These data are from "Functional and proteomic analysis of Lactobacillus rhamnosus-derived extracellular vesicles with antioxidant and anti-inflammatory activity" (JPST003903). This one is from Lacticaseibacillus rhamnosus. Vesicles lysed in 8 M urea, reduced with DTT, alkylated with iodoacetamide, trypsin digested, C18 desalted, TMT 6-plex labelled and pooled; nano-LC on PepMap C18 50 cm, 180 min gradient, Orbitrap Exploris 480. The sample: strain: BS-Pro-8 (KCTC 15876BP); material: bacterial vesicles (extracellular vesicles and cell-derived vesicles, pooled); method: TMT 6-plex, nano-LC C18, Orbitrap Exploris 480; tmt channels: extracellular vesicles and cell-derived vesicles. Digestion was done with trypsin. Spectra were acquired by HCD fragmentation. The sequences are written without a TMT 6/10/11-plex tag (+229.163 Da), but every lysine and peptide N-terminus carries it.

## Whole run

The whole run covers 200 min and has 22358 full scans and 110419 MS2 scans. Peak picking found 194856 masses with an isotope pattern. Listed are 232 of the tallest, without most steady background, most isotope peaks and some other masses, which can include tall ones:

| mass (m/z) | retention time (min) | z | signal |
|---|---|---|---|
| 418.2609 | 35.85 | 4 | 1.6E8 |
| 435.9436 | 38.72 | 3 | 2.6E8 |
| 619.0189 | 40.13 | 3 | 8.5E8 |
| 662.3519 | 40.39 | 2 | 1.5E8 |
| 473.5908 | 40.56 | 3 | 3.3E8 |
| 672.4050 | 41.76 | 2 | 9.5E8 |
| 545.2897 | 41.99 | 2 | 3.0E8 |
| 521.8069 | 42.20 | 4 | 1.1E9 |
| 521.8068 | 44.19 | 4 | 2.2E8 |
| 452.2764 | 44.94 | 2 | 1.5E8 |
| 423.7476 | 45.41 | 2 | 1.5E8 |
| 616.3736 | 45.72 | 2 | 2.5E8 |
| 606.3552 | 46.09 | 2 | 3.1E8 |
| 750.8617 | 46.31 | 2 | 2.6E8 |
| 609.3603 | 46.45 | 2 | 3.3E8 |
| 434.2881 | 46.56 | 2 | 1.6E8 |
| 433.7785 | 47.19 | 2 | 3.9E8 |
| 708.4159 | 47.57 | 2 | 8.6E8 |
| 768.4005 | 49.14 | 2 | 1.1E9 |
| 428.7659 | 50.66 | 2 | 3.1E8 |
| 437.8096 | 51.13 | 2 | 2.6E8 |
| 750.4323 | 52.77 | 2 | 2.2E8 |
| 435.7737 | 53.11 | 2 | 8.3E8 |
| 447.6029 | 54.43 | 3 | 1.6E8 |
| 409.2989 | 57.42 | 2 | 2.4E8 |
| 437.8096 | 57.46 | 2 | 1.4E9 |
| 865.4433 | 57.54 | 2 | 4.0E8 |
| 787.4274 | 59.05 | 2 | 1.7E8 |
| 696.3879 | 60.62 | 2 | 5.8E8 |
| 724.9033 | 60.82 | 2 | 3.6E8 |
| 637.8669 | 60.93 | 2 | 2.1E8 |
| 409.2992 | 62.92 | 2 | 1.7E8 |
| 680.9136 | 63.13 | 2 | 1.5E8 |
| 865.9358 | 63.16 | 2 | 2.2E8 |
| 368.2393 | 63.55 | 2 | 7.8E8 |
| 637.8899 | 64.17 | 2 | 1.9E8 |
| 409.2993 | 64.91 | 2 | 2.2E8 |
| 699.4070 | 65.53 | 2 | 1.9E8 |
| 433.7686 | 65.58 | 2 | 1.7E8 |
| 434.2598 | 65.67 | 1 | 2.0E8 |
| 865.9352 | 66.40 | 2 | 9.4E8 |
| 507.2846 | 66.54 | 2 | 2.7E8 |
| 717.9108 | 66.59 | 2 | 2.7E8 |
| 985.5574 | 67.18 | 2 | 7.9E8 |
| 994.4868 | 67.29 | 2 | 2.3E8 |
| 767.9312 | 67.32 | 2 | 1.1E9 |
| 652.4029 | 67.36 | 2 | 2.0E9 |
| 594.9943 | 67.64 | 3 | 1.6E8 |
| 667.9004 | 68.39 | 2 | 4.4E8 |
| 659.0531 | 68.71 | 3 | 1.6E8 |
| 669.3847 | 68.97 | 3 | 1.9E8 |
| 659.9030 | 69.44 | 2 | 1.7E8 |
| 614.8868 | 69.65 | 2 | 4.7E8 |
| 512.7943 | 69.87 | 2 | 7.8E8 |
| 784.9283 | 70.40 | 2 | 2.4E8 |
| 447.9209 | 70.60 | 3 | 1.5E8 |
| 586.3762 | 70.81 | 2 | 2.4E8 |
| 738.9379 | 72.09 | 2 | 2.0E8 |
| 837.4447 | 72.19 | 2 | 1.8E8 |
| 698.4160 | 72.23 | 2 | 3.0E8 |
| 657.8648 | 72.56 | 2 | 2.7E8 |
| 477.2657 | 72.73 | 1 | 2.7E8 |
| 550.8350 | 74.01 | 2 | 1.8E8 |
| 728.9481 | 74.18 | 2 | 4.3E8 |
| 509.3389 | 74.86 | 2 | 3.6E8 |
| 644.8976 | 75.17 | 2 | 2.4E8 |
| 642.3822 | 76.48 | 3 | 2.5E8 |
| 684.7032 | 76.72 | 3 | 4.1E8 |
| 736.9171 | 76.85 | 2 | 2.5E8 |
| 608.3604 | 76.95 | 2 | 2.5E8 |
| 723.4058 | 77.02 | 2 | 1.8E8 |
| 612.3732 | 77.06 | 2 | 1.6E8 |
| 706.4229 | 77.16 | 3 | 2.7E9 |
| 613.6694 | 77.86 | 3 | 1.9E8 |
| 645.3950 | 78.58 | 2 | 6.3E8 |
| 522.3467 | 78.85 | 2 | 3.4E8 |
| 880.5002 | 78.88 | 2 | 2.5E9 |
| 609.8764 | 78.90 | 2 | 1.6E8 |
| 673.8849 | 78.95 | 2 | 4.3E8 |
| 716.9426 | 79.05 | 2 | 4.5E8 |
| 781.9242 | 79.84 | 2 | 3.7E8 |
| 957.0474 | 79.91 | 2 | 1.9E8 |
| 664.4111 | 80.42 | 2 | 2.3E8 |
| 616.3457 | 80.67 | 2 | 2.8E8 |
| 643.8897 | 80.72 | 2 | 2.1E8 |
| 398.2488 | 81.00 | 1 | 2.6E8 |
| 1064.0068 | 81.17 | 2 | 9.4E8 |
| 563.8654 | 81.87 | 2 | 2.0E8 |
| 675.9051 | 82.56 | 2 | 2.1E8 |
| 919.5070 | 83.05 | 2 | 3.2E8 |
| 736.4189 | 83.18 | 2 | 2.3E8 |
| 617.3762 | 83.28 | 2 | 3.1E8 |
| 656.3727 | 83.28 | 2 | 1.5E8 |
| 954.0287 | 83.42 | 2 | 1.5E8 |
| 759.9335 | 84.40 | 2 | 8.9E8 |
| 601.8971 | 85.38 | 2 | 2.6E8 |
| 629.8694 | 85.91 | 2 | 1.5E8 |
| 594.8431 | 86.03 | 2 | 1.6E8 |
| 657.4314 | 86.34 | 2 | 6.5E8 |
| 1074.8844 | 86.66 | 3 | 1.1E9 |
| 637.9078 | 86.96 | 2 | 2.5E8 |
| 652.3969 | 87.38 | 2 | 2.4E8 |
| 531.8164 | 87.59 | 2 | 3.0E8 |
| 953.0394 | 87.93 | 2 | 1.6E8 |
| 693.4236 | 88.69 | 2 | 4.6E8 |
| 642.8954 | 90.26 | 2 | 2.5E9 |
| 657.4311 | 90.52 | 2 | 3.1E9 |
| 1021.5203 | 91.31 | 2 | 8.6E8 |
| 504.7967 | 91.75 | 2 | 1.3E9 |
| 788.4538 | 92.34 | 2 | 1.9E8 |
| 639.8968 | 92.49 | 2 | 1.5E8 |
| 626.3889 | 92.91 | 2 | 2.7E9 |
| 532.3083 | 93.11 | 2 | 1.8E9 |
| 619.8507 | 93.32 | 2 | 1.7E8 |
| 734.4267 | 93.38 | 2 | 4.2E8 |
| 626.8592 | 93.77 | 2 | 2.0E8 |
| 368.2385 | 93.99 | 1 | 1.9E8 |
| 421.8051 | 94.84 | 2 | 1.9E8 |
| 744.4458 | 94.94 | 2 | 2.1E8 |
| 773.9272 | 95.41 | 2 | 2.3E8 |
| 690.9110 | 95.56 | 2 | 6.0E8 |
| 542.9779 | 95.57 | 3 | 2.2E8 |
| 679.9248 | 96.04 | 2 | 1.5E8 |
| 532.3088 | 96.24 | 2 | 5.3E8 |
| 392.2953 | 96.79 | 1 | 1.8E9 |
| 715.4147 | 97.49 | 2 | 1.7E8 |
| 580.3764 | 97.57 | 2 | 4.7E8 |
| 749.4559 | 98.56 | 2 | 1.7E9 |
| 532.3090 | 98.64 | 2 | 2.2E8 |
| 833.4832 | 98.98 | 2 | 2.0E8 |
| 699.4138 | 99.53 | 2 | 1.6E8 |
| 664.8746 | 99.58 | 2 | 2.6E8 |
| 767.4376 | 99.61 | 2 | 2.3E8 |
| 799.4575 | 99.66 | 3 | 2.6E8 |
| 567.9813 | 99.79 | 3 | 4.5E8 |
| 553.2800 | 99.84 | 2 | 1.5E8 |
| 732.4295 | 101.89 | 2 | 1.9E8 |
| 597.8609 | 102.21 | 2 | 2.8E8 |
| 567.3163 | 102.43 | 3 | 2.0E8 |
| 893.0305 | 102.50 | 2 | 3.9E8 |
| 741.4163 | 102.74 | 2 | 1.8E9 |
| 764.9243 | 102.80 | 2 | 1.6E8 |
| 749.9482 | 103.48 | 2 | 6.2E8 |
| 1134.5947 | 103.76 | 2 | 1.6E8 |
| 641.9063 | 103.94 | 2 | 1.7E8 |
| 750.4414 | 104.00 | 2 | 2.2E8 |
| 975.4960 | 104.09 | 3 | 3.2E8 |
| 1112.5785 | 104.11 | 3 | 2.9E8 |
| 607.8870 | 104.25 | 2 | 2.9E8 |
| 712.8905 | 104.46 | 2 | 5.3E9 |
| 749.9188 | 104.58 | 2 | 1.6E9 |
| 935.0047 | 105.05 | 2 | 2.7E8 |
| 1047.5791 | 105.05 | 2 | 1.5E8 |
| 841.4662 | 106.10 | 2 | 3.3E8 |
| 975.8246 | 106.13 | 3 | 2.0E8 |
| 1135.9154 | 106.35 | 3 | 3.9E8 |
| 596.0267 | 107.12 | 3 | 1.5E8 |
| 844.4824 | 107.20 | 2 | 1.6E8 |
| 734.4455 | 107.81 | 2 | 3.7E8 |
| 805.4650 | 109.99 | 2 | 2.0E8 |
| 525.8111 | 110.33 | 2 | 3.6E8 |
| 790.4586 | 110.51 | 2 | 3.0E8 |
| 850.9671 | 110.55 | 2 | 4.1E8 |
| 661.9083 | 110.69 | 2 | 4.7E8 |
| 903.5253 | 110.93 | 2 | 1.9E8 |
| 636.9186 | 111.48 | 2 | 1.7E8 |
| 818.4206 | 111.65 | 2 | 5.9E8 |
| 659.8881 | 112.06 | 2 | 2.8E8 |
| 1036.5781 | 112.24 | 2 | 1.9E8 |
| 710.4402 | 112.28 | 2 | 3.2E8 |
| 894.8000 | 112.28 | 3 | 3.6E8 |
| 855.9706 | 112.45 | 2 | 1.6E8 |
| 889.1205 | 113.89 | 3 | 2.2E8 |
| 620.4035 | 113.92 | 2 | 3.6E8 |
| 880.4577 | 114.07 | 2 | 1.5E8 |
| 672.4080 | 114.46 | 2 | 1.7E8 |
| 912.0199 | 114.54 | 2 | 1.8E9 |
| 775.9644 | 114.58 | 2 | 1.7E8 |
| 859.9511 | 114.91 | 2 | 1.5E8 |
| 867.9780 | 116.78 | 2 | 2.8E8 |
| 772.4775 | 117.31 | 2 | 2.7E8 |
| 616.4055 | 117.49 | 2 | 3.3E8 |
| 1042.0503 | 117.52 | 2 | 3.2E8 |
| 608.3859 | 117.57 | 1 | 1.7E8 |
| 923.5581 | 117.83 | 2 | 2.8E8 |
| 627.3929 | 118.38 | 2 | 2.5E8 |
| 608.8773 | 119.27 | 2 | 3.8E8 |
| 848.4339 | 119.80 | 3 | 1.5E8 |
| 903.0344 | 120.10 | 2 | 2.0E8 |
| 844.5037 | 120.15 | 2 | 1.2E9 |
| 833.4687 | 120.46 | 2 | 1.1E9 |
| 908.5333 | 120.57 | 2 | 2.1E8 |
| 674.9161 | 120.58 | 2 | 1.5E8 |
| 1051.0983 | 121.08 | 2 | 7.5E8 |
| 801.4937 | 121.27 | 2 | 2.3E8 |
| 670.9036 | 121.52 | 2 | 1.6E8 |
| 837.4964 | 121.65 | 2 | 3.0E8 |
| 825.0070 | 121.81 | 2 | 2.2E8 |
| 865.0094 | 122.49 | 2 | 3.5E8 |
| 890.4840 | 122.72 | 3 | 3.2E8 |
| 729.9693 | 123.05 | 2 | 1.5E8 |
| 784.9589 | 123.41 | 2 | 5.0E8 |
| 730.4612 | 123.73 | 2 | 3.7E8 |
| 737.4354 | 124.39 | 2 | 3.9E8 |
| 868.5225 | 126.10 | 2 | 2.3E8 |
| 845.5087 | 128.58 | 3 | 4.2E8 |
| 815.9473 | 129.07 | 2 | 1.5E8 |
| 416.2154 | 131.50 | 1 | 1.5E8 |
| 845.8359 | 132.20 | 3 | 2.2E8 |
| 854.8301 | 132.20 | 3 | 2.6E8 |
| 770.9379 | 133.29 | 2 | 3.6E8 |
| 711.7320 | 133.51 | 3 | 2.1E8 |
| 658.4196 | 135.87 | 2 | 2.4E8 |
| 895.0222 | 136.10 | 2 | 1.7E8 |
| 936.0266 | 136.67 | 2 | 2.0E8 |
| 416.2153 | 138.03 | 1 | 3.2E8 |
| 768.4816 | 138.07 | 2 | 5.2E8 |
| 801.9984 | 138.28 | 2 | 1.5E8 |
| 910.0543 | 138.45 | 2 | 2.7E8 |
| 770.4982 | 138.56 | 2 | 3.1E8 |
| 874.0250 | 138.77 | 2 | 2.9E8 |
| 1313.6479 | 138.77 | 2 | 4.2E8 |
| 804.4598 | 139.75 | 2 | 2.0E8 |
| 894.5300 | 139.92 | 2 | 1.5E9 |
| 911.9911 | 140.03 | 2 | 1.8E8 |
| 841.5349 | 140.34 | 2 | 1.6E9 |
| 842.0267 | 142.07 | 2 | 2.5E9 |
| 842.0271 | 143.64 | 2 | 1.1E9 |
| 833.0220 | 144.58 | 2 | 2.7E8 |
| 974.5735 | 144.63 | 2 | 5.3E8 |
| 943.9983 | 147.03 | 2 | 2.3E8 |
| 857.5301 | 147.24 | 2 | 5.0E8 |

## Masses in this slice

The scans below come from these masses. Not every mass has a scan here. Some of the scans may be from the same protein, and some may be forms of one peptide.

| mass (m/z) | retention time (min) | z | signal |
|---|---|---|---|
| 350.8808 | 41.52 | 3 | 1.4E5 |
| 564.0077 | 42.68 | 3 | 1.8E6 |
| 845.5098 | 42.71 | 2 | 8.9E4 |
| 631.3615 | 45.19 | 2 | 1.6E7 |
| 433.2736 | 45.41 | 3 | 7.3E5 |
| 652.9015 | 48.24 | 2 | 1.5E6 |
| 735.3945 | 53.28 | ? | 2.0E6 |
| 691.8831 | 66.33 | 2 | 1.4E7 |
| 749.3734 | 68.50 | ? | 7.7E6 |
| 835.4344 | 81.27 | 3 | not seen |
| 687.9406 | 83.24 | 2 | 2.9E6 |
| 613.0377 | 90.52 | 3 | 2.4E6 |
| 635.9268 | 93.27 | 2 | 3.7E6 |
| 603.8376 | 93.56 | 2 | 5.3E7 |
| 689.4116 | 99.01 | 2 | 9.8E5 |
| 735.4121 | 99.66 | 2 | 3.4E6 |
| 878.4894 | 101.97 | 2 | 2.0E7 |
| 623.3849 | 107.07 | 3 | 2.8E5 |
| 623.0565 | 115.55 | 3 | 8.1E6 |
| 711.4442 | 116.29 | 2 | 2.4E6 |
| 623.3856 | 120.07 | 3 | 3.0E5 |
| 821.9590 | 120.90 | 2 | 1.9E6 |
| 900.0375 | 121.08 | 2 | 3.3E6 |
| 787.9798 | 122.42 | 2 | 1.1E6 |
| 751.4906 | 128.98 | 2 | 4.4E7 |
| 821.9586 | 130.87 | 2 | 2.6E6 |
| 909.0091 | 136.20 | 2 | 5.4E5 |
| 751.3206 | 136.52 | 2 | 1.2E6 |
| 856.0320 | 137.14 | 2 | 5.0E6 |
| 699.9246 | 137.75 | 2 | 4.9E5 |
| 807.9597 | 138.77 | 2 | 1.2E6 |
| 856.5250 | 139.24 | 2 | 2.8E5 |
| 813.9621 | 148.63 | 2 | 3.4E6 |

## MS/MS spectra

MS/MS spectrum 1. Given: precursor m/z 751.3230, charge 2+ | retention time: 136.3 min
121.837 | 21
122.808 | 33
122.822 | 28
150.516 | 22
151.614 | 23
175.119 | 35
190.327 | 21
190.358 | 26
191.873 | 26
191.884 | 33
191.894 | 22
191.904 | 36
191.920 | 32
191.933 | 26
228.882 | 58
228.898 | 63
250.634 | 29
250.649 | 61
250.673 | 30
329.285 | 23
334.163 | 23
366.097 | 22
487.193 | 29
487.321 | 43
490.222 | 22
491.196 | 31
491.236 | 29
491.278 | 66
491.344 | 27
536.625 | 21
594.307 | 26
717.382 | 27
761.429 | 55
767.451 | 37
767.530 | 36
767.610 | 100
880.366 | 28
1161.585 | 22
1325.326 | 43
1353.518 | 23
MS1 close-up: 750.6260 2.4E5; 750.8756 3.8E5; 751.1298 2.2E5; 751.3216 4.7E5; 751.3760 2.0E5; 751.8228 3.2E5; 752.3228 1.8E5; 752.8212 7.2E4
Peptide: none found

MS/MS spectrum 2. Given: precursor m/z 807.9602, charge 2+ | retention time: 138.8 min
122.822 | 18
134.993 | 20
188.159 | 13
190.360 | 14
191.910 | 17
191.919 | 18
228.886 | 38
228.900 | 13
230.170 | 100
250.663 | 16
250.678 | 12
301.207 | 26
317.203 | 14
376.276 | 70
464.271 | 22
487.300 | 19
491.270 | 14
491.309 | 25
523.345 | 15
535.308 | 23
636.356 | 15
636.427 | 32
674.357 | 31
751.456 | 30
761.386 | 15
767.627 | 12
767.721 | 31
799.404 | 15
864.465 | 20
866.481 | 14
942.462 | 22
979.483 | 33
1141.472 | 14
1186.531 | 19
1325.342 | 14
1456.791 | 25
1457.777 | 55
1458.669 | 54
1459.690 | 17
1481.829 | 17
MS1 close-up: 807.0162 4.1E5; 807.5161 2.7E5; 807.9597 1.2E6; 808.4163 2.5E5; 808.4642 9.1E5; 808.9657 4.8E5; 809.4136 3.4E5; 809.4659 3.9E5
Peptide: AYATLDDLFK
Reliability: high
Source protein: 23S rRNA (Guanosine(2251)-2'-O)-methyltransferase RlmB (BWR10_11130, A0AAX0K0T2)
Marked peaks:
  376.276 y1
  523.345 y2
  636.427 y3
  751.456 y4
  866.481 y5
  301.207 b1
  464.271 b2
  535.308 b3
  636.356 b4
  864.465 b6
  230.170 intact tag

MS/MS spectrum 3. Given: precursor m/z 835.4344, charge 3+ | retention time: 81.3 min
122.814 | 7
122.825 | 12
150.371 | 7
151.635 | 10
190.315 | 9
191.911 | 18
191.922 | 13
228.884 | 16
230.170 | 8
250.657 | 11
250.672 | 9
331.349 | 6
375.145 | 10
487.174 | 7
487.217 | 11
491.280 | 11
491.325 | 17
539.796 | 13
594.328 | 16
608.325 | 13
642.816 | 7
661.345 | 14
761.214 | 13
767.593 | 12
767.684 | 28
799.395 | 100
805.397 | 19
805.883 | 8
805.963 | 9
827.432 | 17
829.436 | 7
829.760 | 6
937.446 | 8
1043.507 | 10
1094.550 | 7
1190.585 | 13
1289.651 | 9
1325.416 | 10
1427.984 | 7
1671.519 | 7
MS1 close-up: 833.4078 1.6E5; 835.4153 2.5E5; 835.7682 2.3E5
Peptide: SPQAASHLGHVFTDGPAAEGGLR
Reliability: fairly high
Source protein: Peptide methionine sulfoxide reductase MsrB (msrB, A0AAQ2MWJ2)
Marked peaks:
  827.432 y9
  1043.507 y11
  1190.585 y12
  1289.651 y13
  1094.550 y22++
  539.796 b9++
  608.325 b10++
  829.436 precursor-H2O+++
  829.760 precursor-NH3+++
  230.170 intact tag

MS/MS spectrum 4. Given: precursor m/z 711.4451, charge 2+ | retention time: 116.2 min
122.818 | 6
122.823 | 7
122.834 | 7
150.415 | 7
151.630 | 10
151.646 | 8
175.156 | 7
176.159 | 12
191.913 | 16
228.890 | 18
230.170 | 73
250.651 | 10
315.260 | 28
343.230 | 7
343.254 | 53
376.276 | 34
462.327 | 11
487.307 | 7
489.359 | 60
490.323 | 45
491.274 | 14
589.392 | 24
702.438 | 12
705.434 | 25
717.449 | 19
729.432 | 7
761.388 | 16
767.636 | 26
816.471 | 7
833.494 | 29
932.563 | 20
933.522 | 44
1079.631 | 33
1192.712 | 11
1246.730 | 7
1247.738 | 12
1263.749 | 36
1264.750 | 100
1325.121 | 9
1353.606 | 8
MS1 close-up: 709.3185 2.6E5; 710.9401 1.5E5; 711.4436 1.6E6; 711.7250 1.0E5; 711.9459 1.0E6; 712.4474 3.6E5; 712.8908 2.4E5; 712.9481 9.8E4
Peptide: LFVQTDLK
Reliability: high
Source protein: 23S rRNA (Guanosine(2251)-2'-O)-methyltransferase RlmB (BWR10_11130, A0AAX0K0T2)
Marked peaks:
  376.276 y1
  489.359 y2
  705.434 y4
  833.494 y5
  932.563 y6
  1079.631 y7
  343.254 b1
  490.323 b2
  589.392 b3
  717.449 b4
  933.522 b6
  816.471 y5-NH3
  315.260 a1
  462.327 a2
  702.438 precursor-H2O++
  230.170 intact tag

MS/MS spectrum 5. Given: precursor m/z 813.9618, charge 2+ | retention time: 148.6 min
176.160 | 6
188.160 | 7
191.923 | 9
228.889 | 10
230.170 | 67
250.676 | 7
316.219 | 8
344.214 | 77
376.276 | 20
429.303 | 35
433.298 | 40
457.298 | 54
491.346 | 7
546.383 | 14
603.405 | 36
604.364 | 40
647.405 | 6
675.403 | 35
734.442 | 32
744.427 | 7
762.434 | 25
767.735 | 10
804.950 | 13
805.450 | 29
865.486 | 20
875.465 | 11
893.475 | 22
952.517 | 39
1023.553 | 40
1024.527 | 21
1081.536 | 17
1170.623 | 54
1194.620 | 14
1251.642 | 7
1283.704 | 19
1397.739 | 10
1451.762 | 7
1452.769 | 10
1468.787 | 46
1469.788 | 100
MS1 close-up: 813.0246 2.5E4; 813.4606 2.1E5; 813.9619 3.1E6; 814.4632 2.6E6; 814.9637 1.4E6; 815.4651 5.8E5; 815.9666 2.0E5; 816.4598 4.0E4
Peptide: NIFASMMGLGK
Reliability: high
Source protein: LemA family protein (BWR10_12740, A0A0D6U787)
Marked peaks:
  376.276 y1
  433.298 y2
  546.383 y3
  603.405 y4
  734.442 y5
  865.486 y6
  952.517 y7
  1023.553 y8
  1170.623 y9
  1283.704 y10
  344.214 b1
  457.298 b2
  604.364 b3
  675.403 b4
  762.434 b5
  893.475 b6
  1081.536 b8
  1194.620 b9
  1251.642 b10
  744.427 b5-H2O
  875.465 b6-H2O
  316.219 a1
  429.303 a2
  647.405 a4
  804.950 precursor-H2O++
  805.450 precursor-NH3++
  230.170 intact tag

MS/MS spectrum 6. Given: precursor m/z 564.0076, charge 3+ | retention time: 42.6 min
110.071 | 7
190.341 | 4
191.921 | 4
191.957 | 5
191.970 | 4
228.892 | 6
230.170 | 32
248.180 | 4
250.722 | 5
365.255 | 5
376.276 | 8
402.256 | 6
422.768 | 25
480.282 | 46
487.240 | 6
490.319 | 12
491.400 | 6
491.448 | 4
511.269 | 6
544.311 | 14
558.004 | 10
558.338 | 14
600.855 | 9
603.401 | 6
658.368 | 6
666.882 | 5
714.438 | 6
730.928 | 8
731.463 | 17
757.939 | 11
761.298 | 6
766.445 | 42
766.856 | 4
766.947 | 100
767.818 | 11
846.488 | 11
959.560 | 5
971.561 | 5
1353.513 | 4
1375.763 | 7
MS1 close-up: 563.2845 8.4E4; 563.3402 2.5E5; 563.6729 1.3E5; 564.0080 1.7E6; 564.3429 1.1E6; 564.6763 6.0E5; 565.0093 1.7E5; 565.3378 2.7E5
Peptide: AKADDQLNK
Reliability: high
Source protein: LemA family protein (BWR10_12740, A0A0D6U787)
Marked peaks:
  376.276 y1
  490.319 y2
  603.401 y3
  731.463 y4
  846.488 y5
  365.255 b3++
  422.768 b4++
  959.560 b5
  480.282 b5++
  544.311 b6++
  600.855 b7++
  714.438 y4-NH3
  558.004 precursor-H2O+++
  558.338 precursor-NH3+++
  230.170 intact tag

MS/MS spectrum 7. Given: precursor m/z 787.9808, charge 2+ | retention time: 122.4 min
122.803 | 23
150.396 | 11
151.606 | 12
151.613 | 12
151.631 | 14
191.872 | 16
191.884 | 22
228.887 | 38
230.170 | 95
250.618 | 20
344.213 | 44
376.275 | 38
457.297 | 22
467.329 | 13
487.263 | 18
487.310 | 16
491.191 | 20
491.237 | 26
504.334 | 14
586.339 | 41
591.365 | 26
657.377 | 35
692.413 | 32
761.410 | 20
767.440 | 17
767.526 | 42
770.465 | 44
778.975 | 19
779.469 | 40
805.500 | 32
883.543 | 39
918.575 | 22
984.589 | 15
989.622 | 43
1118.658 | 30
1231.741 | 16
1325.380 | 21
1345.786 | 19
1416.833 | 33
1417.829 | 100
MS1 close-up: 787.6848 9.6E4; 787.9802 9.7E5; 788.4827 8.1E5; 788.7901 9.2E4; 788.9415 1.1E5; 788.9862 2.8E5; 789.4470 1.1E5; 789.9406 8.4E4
Peptide: NLEALLTSQK
Reliability: high
Source protein: Fic family protein (CYJ91_03740, A0A249DDC6)
Marked peaks:
  376.275 y1
  504.334 y2
  591.365 y3
  692.413 y4
  805.500 y5
  918.575 y6
  989.622 y7
  1118.658 y8
  1231.741 y9
  344.213 b1
  457.297 b2
  586.339 b3
  657.377 b4
  770.465 b5
  883.543 b6
  984.589 b7
  487.310 y2-NH3
  778.975 precursor-H2O++
  779.469 precursor-NH3++
  230.170 intact tag

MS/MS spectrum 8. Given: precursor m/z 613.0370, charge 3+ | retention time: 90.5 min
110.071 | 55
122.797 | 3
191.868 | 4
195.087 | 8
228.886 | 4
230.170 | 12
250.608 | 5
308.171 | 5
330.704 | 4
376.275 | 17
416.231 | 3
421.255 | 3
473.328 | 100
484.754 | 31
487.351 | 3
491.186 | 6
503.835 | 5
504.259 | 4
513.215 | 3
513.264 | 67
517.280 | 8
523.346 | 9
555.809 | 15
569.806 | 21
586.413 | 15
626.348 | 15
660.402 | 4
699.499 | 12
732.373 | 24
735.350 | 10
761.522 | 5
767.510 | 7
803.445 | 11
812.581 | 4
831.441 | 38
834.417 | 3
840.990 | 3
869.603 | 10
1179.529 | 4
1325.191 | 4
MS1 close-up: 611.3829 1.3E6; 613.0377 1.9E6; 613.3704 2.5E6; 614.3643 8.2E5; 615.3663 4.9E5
Peptide: TADASGVHGIIIPK
Reliability: high
Source protein: 23S rRNA (Guanosine(2251)-2'-O)-methyltransferase RlmB (BWR10_11130, A0AAX0K0T2)
Marked peaks:
  376.275 y1
  473.328 y2
  586.413 y3
  699.499 y4
  812.581 y5
  869.603 y6
  503.835 y7++
  517.280 b3
  732.373 b6
  831.441 b7
  484.754 b8++
  513.264 b9++
  569.806 b10++
  626.348 b11++
  504.259 b9-H2O++
  803.445 a7
  195.087 HG internal
  308.171 HGI internal
  421.255 HGII internal
  110.071 imm. H
  230.170 intact tag
Apparently also in the isolation window: ADGFDVETDHFK [z=3] - b2 416.231, y2 523.346, y3 660.402, b5 735.350, b6 834.417, b9 1179.529

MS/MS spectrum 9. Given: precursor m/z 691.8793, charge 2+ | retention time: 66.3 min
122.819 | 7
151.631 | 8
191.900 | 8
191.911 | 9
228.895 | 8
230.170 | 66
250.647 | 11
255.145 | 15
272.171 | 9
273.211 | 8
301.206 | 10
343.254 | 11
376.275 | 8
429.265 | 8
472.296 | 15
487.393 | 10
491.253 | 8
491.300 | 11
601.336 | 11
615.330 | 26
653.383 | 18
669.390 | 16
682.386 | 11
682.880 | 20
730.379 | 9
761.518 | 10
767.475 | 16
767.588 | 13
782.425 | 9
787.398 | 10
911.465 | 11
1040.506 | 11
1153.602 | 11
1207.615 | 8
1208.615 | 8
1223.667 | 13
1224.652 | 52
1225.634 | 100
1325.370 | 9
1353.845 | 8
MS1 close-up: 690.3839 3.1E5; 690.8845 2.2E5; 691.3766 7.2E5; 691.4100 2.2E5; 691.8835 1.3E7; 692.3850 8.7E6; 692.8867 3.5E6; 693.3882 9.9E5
Peptide: LEEEGYGK
Reliability: high
Source protein: Peptide methionine sulfoxide reductase MsrB (msrB, A0AAQ2MWJ2)
Marked peaks:
  376.275 y1
  653.383 y4
  782.425 y5
  911.465 y6
  1040.506 y7
  343.254 b1
  472.296 b2
  601.336 b3
  730.379 b4
  787.398 b5
  682.880 precursor-H2O++
  230.170 intact tag

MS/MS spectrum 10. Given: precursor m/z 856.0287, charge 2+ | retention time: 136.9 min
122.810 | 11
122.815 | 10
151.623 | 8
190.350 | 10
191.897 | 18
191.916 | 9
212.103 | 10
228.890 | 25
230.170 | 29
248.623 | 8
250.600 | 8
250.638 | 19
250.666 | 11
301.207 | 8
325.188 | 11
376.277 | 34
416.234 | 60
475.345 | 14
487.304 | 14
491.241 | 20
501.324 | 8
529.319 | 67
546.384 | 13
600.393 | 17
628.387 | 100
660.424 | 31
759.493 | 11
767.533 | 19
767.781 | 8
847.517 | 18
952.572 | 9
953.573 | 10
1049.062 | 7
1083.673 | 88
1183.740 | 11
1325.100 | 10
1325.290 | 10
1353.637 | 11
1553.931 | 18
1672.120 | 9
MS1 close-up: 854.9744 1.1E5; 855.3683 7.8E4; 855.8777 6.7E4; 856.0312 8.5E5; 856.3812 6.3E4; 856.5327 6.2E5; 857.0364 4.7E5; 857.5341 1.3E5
Peptide: ADLVPNLVNAVK
Reliability: high
Source protein: LemA family protein (BWR10_12740, A0A0D6U787)
Marked peaks:
  376.277 y1
  475.345 y2
  546.384 y3
  660.424 y4
  759.493 y5
  1083.673 y8
  301.207 b1
  416.234 b2
  529.319 b3
  628.387 b4
  952.572 b7
  501.324 a3
  600.393 a4
  847.517 precursor-NH3++
  212.103 PN internal
  325.188 PNL internal
  230.170 intact tag
  953.573 b7 M+1

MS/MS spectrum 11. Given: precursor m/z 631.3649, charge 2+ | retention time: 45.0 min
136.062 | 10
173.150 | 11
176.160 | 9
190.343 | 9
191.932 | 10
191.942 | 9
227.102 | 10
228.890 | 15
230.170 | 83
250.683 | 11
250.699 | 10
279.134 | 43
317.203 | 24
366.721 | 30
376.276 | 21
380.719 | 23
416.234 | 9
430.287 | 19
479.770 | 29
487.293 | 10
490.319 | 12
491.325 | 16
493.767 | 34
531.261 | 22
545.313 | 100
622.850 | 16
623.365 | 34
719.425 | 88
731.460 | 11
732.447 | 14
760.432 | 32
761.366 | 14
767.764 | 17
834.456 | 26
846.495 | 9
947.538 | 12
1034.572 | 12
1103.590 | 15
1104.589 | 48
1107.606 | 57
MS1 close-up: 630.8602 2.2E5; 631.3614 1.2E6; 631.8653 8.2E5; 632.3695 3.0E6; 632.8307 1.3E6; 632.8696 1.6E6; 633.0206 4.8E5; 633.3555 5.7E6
Relative to scan 6, this peptide measures about 428.29 Da lighter. The peaks in common include that scan's y1, y2, y4 and y5. Shifted by that mass: scan 6's b5 to 531.261 (b3 here).
Peptide: ADDQLNK
Reliability: medium
Source protein: LemA family protein (BWR10_12740, A0A0D6U787), if the peptide is right
Marked peaks:
  376.276 y1
  490.319 y2
  731.460 y4
  846.495 y5
  416.234 b2
  531.261 b3
  622.850 precursor-NH3++
  230.170 intact tag

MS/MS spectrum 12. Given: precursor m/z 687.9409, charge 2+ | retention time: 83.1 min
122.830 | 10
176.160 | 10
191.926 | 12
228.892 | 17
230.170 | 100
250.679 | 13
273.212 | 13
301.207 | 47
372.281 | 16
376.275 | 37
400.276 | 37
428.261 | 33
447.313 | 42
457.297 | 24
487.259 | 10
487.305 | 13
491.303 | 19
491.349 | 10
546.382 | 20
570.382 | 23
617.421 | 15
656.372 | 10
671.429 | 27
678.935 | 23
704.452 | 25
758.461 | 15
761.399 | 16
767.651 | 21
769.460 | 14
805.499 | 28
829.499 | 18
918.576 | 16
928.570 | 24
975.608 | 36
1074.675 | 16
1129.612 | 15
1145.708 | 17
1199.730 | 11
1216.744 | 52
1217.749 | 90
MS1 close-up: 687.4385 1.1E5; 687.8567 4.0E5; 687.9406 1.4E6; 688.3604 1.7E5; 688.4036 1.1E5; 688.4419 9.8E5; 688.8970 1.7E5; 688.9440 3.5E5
Peptide: AVGLTSAVAK
Reliability: high
Source protein: 23S rRNA (Guanosine(2251)-2'-O)-methyltransferase RlmB (BWR10_11130, A0AAX0K0T2)
Marked peaks:
  376.275 y1
  447.313 y2
  546.382 y3
  617.421 y4
  704.452 y5
  805.499 y6
  918.576 y7
  975.608 y8
  1074.675 y9
  301.207 b1
  400.276 b2
  457.297 b3
  570.382 b4
  671.429 b5
  758.461 b6
  829.499 b7
  928.570 b8
  273.212 a1
  372.281 a2
  678.935 precursor-H2O++
  230.170 intact tag

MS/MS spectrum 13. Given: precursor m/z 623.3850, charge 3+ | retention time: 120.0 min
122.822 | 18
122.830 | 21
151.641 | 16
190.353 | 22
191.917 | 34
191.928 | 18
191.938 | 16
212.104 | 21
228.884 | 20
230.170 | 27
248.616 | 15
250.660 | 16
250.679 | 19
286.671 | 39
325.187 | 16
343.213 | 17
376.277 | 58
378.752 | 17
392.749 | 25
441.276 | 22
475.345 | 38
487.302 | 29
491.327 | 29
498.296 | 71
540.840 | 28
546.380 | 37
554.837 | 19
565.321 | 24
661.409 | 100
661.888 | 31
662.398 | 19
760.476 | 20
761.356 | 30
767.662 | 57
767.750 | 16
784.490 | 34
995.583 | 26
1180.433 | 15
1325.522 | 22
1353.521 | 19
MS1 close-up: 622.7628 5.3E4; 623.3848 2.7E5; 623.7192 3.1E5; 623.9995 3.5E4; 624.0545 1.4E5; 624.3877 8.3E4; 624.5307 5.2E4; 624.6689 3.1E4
Against scan 10, the neutral mass is about 157.09 Da heavier. Shared peaks include scan 10's y1, y2 and y3.
Peptide: RADLVPNLVN(deam)AVK
Reliability: high
Source protein: LemA family protein (BWR10_12740, A0A0D6U787)
Marked peaks:
  376.277 y1
  475.345 y2
  546.380 y3
  661.409 y4
  760.476 y5
  286.671 b3++
  343.213 b4++
  784.490 b5
  392.749 b5++
  441.276 b6++
  995.583 b7
  498.296 b7++
  554.837 b8++
  661.888 b10++
  212.104 PN internal
  325.187 PNL internal
  230.170 intact tag

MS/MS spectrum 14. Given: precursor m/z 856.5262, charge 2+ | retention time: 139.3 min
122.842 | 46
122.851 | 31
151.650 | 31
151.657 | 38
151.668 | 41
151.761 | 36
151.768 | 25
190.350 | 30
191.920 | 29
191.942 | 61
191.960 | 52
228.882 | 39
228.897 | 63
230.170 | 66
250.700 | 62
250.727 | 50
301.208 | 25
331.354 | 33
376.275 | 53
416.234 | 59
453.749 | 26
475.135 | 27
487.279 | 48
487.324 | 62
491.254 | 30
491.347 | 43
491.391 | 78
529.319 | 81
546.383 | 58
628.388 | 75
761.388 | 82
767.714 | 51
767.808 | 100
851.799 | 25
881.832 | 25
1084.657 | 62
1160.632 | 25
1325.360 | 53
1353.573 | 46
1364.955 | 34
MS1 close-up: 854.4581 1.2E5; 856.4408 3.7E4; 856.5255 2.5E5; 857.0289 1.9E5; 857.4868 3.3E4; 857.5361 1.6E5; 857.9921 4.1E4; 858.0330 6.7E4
Compared with scan 10, the neutral mass is about 1.00 Da heavier. The peaks in common include scan 10's b1, b2, b3, b4, y1 and y3. Moved by the same mass: that scan's y8 to 1084.657.
Peptide: ADLVPNLVN(deam)AVK
Reliability: medium
Not ruled out: ADLVPN(deam)LVNAVK (very low)
Source protein: LemA family protein (BWR10_12740, A0A0D6U787)
Marked peaks for the leading candidate:
  376.275 y1
  546.383 y3
  1084.657 y8
  301.208 b1
  416.234 b2
  529.319 b3
  628.388 b4
  230.170 intact tag

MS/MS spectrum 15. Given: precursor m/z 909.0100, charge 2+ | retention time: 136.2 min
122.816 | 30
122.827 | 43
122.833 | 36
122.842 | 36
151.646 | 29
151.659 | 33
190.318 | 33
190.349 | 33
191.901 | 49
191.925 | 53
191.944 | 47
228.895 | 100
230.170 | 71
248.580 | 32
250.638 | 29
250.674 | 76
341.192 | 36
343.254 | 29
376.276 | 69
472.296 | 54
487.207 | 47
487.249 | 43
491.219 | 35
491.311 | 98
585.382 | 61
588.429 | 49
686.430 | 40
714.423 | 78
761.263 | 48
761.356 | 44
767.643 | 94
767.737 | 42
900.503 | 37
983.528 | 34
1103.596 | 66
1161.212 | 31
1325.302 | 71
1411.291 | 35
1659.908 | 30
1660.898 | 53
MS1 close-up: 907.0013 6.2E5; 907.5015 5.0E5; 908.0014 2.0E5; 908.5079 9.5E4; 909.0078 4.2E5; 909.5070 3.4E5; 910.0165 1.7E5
Peptide: LEIEPGDMDVLK
Reliability: high
Source protein: 6-phospho-beta-galactosidase (lacG, A0A7Y7UK53)
Marked peaks:
  376.276 y1
  588.429 y3
  1103.596 y8
  343.254 b1
  472.296 b2
  585.382 b3
  714.423 b4
  983.528 b7
  686.430 y4-NH3
  900.503 precursor-NH3++
  230.170 intact tag

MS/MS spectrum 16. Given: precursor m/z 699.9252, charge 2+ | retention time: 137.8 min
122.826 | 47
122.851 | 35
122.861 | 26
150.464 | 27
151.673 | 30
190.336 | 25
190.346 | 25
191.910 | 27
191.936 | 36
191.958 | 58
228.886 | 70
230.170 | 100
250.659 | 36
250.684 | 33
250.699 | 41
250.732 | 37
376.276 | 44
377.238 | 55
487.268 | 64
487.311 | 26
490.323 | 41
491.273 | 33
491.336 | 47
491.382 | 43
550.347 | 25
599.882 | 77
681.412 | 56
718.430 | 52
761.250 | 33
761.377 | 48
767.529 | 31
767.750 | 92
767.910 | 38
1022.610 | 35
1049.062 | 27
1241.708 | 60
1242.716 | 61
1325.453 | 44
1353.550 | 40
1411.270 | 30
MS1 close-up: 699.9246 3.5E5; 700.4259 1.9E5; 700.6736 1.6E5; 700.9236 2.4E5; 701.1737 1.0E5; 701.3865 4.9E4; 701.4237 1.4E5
Peptide: FLLDGTFK
Reliability: low
Source protein: 6-phospho-beta-galactosidase (lacG, A0A7Y7UK53), if the peptide is right
Marked peaks:
  376.276 y1
  681.412 y4
  1022.610 y7
  377.238 b1
  490.323 b2
  718.430 b4
  230.170 intact tag

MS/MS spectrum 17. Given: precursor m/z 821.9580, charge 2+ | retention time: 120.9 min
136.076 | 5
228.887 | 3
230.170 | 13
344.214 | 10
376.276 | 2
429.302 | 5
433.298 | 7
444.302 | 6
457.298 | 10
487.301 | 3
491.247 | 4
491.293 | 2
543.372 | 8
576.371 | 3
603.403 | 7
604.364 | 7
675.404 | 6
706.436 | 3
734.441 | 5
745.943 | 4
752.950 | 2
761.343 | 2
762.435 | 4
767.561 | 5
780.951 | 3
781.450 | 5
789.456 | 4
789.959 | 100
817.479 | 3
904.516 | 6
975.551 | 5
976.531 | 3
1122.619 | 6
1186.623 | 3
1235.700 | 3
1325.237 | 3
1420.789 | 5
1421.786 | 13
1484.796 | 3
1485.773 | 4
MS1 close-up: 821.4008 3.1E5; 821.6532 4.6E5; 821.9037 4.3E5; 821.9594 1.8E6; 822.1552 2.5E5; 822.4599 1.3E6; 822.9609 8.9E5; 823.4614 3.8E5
Against scan 5, the neutral mass is about 15.99 Da heavier. Recurring here: scan 5's b2, b3, b4, b5, y1, y2, y4 and y5. Moved by the same mass: scan 5's y9 to 1186.623.
Peptide: NIFASM(ox)MGLGK
Reliability: fairly high
Source protein: LemA family protein (BWR10_12740, A0A0D6U787)
Marked peaks:
  376.276 y1
  433.298 y2
  603.403 y4
  734.441 y5
  1186.623 y9
  344.214 b1
  457.298 b2
  604.364 b3
  675.404 b4
  762.435 b5
  817.479 y6-CH4SO
  904.516 y7-CH4SO
  975.551 y8-CH4SO
  1122.619 y9-CH4SO
  1235.700 y10-CH4SO
  429.302 a2
  576.371 a3
  789.959 precursor-CH4SO++
  230.170 intact tag

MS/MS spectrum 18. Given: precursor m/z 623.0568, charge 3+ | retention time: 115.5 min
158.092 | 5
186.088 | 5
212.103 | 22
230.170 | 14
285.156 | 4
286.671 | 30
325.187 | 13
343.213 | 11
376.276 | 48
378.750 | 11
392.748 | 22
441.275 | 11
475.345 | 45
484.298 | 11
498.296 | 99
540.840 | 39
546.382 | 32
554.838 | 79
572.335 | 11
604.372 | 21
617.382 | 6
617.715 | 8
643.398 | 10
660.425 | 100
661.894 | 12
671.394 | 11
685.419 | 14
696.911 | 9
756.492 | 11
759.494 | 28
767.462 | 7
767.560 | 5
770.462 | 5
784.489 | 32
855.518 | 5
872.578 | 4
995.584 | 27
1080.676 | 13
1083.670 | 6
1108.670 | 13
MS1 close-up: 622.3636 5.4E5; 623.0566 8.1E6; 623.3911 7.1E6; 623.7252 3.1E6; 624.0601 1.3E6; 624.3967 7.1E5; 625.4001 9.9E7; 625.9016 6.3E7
Against scan 13, the neutral mass is about 0.98 Da lighter. Recurring here: scan 13's b5++, b6++, b7, b7++, b8++, y1, y2 and y3. Shifted by that mass: that scan's y4 to 660.425, y5 to 759.494.
Peptide: RADLVPNLVNAVK
Reliability: high
Source protein: LemA family protein (BWR10_12740, A0A0D6U787)
Marked peaks:
  376.276 y1
  475.345 y2
  546.382 y3
  660.425 y4
  759.494 y5
  872.578 y6
  1083.670 y8
  572.335 b3
  286.671 b3++
  685.419 b4
  343.213 b4++
  784.489 b5
  392.748 b5++
  441.275 b6++
  995.584 b7
  498.296 b7++
  1108.670 b8
  554.838 b8++
  604.372 b9++
  696.911 b11++
  643.398 y4-NH3
  767.462 b5-NH3
  756.492 a5
  1080.676 a8
  617.382 precursor-NH3+++
  158.092 NA-CO internal
  186.088 NA internal
  212.103 PN internal
  285.156 VNA internal
  325.187 PNL internal
  230.170 intact tag
  617.715 precursor-NH3+++ M+1

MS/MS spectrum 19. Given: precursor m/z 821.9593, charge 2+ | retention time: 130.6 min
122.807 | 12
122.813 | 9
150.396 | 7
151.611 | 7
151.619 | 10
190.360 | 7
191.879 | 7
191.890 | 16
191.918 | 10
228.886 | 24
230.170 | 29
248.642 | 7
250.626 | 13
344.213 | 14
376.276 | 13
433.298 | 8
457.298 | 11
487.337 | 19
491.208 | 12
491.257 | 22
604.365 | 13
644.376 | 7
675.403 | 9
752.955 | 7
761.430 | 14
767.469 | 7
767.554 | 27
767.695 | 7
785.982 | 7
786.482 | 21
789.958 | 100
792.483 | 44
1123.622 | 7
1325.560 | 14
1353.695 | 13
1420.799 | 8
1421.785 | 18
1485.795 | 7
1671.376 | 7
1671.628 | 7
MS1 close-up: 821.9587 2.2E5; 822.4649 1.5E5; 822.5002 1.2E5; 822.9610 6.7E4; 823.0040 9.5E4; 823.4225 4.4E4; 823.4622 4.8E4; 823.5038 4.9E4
Peptide: NIFASM(ox)MGLGK
Reliability: low
Not ruled out: NIFASMM(ox)GLGK (low)
The site of the modification is ambiguous.
Source protein: LemA family protein (BWR10_12740, A0A0D6U787)
Marked peaks for the leading candidate:
  376.276 y1
  433.298 y2
  344.213 b1
  457.298 b2
  604.365 b3
  675.403 b4
  789.958 precursor-CH4SO++
  230.170 intact tag

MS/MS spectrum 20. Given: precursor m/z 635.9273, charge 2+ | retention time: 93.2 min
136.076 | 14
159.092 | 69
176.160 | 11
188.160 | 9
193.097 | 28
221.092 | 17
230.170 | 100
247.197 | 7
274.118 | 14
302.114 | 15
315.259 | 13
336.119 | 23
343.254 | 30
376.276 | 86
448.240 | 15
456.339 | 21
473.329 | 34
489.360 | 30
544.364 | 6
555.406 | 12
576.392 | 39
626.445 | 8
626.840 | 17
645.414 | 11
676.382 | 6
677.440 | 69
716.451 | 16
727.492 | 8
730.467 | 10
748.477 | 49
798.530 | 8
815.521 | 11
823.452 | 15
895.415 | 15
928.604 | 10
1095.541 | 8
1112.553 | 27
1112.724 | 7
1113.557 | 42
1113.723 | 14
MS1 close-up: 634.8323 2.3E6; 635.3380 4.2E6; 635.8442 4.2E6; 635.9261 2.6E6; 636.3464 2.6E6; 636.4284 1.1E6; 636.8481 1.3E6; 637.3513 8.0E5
Peptide: ILVATAPK
Reliability: high
Source protein: 23S rRNA (Guanosine(2251)-2'-O)-methyltransferase RlmB (BWR10_11130, A0AAX0K0T2)
Marked peaks:
  376.276 y1
  473.329 y2
  544.364 y3
  645.414 y4
  716.451 y5
  815.521 y6
  928.604 y7
  343.254 b1
  456.339 b2
  555.406 b3
  626.445 b4
  727.492 b5
  798.530 b6
  315.259 a1
  230.170 intact tag

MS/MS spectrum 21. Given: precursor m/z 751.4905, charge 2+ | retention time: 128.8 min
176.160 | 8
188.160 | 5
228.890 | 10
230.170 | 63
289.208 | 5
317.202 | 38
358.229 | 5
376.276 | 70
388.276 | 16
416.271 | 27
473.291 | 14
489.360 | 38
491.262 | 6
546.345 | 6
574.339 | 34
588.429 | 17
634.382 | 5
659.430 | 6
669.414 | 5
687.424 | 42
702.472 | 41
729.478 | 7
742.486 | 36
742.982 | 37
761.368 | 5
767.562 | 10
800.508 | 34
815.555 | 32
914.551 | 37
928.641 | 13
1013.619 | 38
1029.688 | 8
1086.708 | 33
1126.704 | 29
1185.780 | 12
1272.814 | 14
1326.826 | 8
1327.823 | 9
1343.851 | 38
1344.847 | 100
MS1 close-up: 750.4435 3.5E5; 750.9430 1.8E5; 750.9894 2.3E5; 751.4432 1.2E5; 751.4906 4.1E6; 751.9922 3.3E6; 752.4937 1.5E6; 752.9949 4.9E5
Peptide: SVGTLINVIK
Reliability: high
Source protein: LemA family protein (BWR10_12740, A0A0D6U787)
Marked peaks:
  376.276 y1
  489.360 y2
  588.429 y3
  702.472 y4
  815.555 y5
  928.641 y6
  1029.688 y7
  1086.708 y8
  1185.780 y9
  317.202 b1
  416.271 b2
  473.291 b3
  574.339 b4
  687.424 b5
  800.508 b6
  914.551 b7
  1013.619 b8
  1126.704 b9
  669.414 b5-H2O
  289.208 a1
  388.276 a2
  546.345 a4
  659.430 a5
  742.486 precursor-H2O++
  742.982 precursor-NH3++
  230.170 intact tag

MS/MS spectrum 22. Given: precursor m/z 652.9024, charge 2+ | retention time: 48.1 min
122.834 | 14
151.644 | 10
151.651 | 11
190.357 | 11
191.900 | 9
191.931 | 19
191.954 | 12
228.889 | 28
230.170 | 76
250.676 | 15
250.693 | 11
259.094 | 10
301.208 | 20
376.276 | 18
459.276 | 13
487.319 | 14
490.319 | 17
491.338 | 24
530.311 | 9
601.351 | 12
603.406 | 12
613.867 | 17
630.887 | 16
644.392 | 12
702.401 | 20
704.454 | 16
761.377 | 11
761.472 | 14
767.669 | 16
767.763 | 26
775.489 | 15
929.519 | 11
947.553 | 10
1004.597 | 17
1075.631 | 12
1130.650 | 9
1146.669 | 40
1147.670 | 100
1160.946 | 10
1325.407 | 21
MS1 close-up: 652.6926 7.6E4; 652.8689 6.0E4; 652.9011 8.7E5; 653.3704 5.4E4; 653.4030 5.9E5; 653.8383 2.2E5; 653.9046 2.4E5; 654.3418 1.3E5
Peptide: AGTAATINK
Reliability: high
Source protein: 23S rRNA (Guanosine(2251)-2'-O)-methyltransferase RlmB (BWR10_11130, A0AAX0K0T2)
Marked peaks:
  376.276 y1
  490.319 y2
  603.406 y3
  704.454 y4
  775.489 y5
  1004.597 y8
  301.208 b1
  459.276 b3
  530.311 b4
  601.351 b5
  702.401 b6
  929.519 b8
  644.392 precursor-NH3++
  230.170 intact tag

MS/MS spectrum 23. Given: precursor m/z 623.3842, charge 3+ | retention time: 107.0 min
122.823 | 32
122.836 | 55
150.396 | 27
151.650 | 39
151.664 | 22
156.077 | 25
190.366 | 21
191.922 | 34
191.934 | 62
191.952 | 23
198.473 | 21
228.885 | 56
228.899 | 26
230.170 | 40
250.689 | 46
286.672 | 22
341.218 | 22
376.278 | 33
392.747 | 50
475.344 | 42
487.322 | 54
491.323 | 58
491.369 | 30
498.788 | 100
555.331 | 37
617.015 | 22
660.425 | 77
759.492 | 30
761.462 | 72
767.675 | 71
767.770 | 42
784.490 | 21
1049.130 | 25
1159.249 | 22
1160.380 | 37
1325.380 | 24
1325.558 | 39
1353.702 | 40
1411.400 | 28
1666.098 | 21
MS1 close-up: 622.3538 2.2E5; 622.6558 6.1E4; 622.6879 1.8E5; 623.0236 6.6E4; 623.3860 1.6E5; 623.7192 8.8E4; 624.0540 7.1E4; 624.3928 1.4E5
Same precursor as scan 13, but 13 min earlier. A modification may sit on another residue here, which would move the fragments between the two sites. The peaks in common include scan 13's b3++, b5, b5++, y1 and y2.
Peptide: RADLVPN(deam)LVNAVK
Reliability: fairly high
Source protein: LemA family protein (BWR10_12740, A0A0D6U787)
Marked peaks:
  376.278 y1
  475.344 y2
  660.425 y4
  759.492 y5
  286.672 b3++
  784.490 b5
  392.747 b5++
  498.788 b7++
  555.331 b8++
  230.170 intact tag

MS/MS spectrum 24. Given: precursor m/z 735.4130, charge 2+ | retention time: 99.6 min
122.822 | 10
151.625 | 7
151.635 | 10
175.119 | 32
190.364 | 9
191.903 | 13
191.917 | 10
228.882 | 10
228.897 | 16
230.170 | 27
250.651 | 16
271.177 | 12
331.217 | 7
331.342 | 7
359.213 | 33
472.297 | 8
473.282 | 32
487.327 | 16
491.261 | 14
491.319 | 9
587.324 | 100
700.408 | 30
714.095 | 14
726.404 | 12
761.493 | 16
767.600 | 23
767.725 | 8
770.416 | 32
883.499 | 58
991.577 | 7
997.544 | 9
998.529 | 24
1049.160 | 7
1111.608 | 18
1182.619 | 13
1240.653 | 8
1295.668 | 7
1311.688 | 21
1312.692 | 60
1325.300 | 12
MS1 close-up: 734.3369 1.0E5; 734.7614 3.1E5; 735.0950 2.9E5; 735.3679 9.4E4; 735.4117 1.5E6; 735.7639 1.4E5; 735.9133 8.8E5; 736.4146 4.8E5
Peptide: ELDLPAEGAGIR
Reliability: high
Source protein: Iron-sulfur cluster biosynthesis protein (BWR10_08075, A0A0D6UCN1)
Marked peaks:
  175.119 y1
  473.282 y5
  770.416 y8
  883.499 y9
  998.529 y10
  1111.608 y11
  359.213 b1
  472.297 b2
  587.324 b3
  700.408 b4
  997.544 b7
  1182.619 b10
  271.177 y2-NH3
  331.217 a1
  726.404 precursor-H2O++
  230.170 intact tag

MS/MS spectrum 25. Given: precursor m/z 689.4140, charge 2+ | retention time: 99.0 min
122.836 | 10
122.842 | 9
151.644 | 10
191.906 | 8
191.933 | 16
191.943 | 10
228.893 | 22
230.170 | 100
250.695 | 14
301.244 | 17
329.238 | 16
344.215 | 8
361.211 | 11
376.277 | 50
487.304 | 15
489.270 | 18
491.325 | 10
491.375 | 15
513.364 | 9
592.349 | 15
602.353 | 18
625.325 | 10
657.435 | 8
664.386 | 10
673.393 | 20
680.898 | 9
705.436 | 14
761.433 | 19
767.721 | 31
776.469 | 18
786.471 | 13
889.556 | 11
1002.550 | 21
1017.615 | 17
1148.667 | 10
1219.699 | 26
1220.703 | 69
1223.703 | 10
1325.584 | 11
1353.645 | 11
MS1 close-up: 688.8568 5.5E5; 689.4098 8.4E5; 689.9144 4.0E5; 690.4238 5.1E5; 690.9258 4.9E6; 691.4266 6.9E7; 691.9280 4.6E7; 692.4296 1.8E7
Peptide: MQLAITDK
Reliability: high
Source protein: Iron-sulfur cluster biosynthesis protein (BWR10_08075, A0A0D6UCN1)
Marked peaks:
  376.277 y1
  592.349 y3
  705.436 y4
  776.469 y5
  889.556 y6
  1017.615 y7
  361.211 b1
  489.270 b2
  602.353 b3
  673.393 b4
  786.471 b5
  1002.550 b7
  344.215 y4-H2O++
  680.898 precursor-NH3++
  230.170 intact tag

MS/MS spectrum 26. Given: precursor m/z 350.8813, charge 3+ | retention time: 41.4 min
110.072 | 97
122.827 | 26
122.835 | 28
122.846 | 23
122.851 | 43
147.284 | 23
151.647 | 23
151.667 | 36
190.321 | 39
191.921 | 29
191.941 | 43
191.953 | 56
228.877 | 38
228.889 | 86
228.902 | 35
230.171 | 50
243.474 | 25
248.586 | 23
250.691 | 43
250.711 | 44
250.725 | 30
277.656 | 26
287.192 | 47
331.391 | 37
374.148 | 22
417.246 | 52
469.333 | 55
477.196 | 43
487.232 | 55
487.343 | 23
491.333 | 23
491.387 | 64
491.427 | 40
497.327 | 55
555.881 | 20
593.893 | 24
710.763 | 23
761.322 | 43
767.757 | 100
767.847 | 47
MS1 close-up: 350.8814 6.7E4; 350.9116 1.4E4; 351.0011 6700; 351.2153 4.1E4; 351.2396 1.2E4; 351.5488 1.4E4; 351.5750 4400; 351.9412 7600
Peptide: unknown

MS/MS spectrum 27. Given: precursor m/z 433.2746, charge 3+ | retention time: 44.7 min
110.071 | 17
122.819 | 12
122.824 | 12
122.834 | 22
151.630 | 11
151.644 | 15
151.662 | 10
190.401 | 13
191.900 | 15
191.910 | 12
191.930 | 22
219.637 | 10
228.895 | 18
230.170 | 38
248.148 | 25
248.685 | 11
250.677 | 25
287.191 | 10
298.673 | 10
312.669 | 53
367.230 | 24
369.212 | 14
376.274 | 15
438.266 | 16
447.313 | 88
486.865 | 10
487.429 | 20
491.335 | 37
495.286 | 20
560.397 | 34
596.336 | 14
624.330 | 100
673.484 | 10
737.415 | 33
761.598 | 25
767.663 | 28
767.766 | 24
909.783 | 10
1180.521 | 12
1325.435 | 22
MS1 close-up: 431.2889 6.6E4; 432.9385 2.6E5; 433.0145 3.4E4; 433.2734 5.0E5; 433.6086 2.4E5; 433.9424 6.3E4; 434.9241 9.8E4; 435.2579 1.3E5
Peptide: HAVEAALK as its M+1 isotope
Reliability: fairly high
Not ruled out: HAVEALAK as its M+1 isotope (very low)
These differ by one swap of neighbours.
Source protein: 23S rRNA (Guanosine(2251)-2'-O)-methyltransferase RlmB (BWR10_11130, A0AAX0K0T2)
Marked peaks for the leading candidate:
  376.274 y1
  560.397 y3
  367.230 b1
  438.266 b2
  219.637 b2++
  737.415 b5
  369.212 b5++
  110.071 imm. H
  230.170 intact tag

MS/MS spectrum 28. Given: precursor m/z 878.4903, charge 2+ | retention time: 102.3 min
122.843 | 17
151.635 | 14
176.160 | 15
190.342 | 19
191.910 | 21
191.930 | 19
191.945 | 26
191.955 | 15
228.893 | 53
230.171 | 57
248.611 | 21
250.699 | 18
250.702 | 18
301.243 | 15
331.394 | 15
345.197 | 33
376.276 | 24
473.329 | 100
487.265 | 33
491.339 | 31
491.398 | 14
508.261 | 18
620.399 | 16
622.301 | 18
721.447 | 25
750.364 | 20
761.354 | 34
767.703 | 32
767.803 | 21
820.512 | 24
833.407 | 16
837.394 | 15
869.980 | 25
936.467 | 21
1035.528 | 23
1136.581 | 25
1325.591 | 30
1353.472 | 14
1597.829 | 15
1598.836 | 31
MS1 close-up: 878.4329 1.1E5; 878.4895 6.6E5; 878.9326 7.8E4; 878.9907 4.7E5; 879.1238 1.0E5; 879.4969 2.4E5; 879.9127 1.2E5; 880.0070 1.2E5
Peptide: DYNQSVVTFPK
Reliability: high
Source protein: LemA family protein (BWR10_12740, A0A0D6U787)
Marked peaks:
  376.276 y1
  473.329 y2
  620.399 y3
  721.447 y4
  820.512 y5
  345.197 b1
  508.261 b2
  622.301 b3
  750.364 b4
  837.394 b5
  936.467 b6
  1035.528 b7
  1136.581 b8
  869.980 precursor-NH3++
  230.171 intact tag

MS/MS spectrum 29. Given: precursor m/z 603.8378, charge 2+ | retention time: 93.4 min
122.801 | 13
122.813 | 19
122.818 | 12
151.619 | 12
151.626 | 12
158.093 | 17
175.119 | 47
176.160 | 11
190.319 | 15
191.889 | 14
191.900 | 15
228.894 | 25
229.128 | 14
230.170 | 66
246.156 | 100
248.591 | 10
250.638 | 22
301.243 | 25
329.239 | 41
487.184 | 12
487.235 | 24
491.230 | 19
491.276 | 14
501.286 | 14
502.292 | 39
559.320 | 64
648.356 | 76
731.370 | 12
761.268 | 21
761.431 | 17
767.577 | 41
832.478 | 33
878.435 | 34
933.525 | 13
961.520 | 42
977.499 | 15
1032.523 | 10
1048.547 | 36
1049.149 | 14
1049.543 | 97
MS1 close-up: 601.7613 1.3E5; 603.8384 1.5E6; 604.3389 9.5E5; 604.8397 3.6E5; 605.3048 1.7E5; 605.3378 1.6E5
Peptide: VFGDIAEAR
Reliability: high
Source protein: LemA family protein (BWR10_12740, A0A0D6U787)
Marked peaks:
  175.119 y1
  246.156 y2
  559.320 y5
  731.370 y7
  878.435 y8
  329.239 b1
  648.356 b4
  832.478 b6
  961.520 b7
  158.093 y1-NH3
  229.128 y2-NH3
  301.243 a1
  933.525 a7
  230.170 intact tag

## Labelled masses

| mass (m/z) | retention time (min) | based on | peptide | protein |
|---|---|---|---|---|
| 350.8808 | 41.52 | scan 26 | unknown | - |
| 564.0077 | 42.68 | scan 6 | AKADDQLNK | LemA family protein (A0A0D6U787) |
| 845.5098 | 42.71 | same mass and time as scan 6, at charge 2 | AKADDQLNK | LemA family protein (A0A0D6U787) |
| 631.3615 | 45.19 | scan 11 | ADDQLNK (uncertain) | LemA family protein (A0A0D6U787), if the peptide is right |
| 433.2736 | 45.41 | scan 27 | HAVEAALK as its M+1 isotope | 23S rRNA (Guanosine(2251)-2'-O)-methyltransferase RlmB (A0AAX0K0T2) |
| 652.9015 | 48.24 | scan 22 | AGTAATINK | 23S rRNA (Guanosine(2251)-2'-O)-methyltransferase RlmB (A0AAX0K0T2) |
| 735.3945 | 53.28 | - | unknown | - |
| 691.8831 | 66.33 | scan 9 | LEEEGYGK | msrB |
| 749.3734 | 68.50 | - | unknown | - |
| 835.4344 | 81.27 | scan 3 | SPQAASHLGHVFTDGPAAEGGLR | msrB |
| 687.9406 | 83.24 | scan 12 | AVGLTSAVAK | 23S rRNA (Guanosine(2251)-2'-O)-methyltransferase RlmB (A0AAX0K0T2) |
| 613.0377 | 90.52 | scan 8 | TADASGVHGIIIPK | 23S rRNA (Guanosine(2251)-2'-O)-methyltransferase RlmB (A0AAX0K0T2) |
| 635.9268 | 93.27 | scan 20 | ILVATAPK | 23S rRNA (Guanosine(2251)-2'-O)-methyltransferase RlmB (A0AAX0K0T2) |
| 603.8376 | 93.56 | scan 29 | VFGDIAEAR | LemA family protein (A0A0D6U787) |
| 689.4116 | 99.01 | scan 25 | MQLAITDK | Iron-sulfur cluster biosynthesis protein (A0A0D6UCN1) |
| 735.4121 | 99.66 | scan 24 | ELDLPAEGAGIR | Iron-sulfur cluster biosynthesis protein (A0A0D6UCN1) |
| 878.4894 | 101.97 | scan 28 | DYNQSVVTFPK | LemA family protein (A0A0D6U787) |
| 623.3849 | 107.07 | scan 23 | RADLVPN(deam)LVNAVK | LemA family protein (A0A0D6U787) |
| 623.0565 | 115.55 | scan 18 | RADLVPNLVNAVK | LemA family protein (A0A0D6U787) |
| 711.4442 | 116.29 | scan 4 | LFVQTDLK | 23S rRNA (Guanosine(2251)-2'-O)-methyltransferase RlmB (A0AAX0K0T2) |
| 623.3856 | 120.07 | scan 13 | RADLVPNLVN(deam)AVK | LemA family protein (A0A0D6U787) |
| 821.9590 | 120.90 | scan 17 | NIFASM(ox)MGLGK | LemA family protein (A0A0D6U787) |
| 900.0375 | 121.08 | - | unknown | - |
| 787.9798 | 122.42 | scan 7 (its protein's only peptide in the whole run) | NLEALLTSQK | Fic family protein (A0A249DDC6) (rests on one peptide) |
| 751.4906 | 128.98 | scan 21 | SVGTLINVIK | LemA family protein (A0A0D6U787) |
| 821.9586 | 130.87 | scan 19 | NIFASM(ox)MGLGK (site uncertain) | LemA family protein (A0A0D6U787) |
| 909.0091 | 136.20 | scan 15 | LEIEPGDMDVLK | lacG |
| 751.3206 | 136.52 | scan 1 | unknown | - |
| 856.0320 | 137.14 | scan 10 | ADLVPNLVNAVK | LemA family protein (A0A0D6U787) |
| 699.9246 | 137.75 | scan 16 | FLLDGTFK (only a guess) | lacG, if the peptide is right |
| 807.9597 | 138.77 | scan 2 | AYATLDDLFK | 23S rRNA (Guanosine(2251)-2'-O)-methyltransferase RlmB (A0AAX0K0T2) |
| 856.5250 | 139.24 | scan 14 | ADLVPNLVN(deam)AVK (uncertain) | LemA family protein (A0A0D6U787) |
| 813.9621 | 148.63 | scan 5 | NIFASMMGLGK | LemA family protein (A0A0D6U787) |

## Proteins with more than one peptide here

- Scans 2, 4, 8, 12, 20, 22 and 27: 7 peptides of 23S rRNA (Guanosine(2251)-2'-O)-methyltransferase RlmB (BWR10_11130, A0AAX0K0T2). These scans cover residues 22-46, 62-69, 92-101, 130-143 and 146-155 of its 260 residues.
- Scans 3 and 9: 2 peptides of Peptide methionine sulfoxide reductase MsrB (msrB, A0AAQ2MWJ2). These scans cover residues 96-118 and 134-141 of its 148 residues.
- Scans 5, 6, 10, 13, 14, 17, 18, 19, 21, 23, 28 and 29: 7 peptides of LemA family protein (BWR10_12740, A0A0D6U787). These scans cover residues 55-67, 76-84, 97-115 and 154-175 of its 202 residues. Scan 11 may belong here too.
- Scans 24 and 25: 2 peptides of Iron-sulfur cluster biosynthesis protein (BWR10_08075, A0A0D6UCN1). These scans cover residues 1-8 and 16-27 of its 99 residues.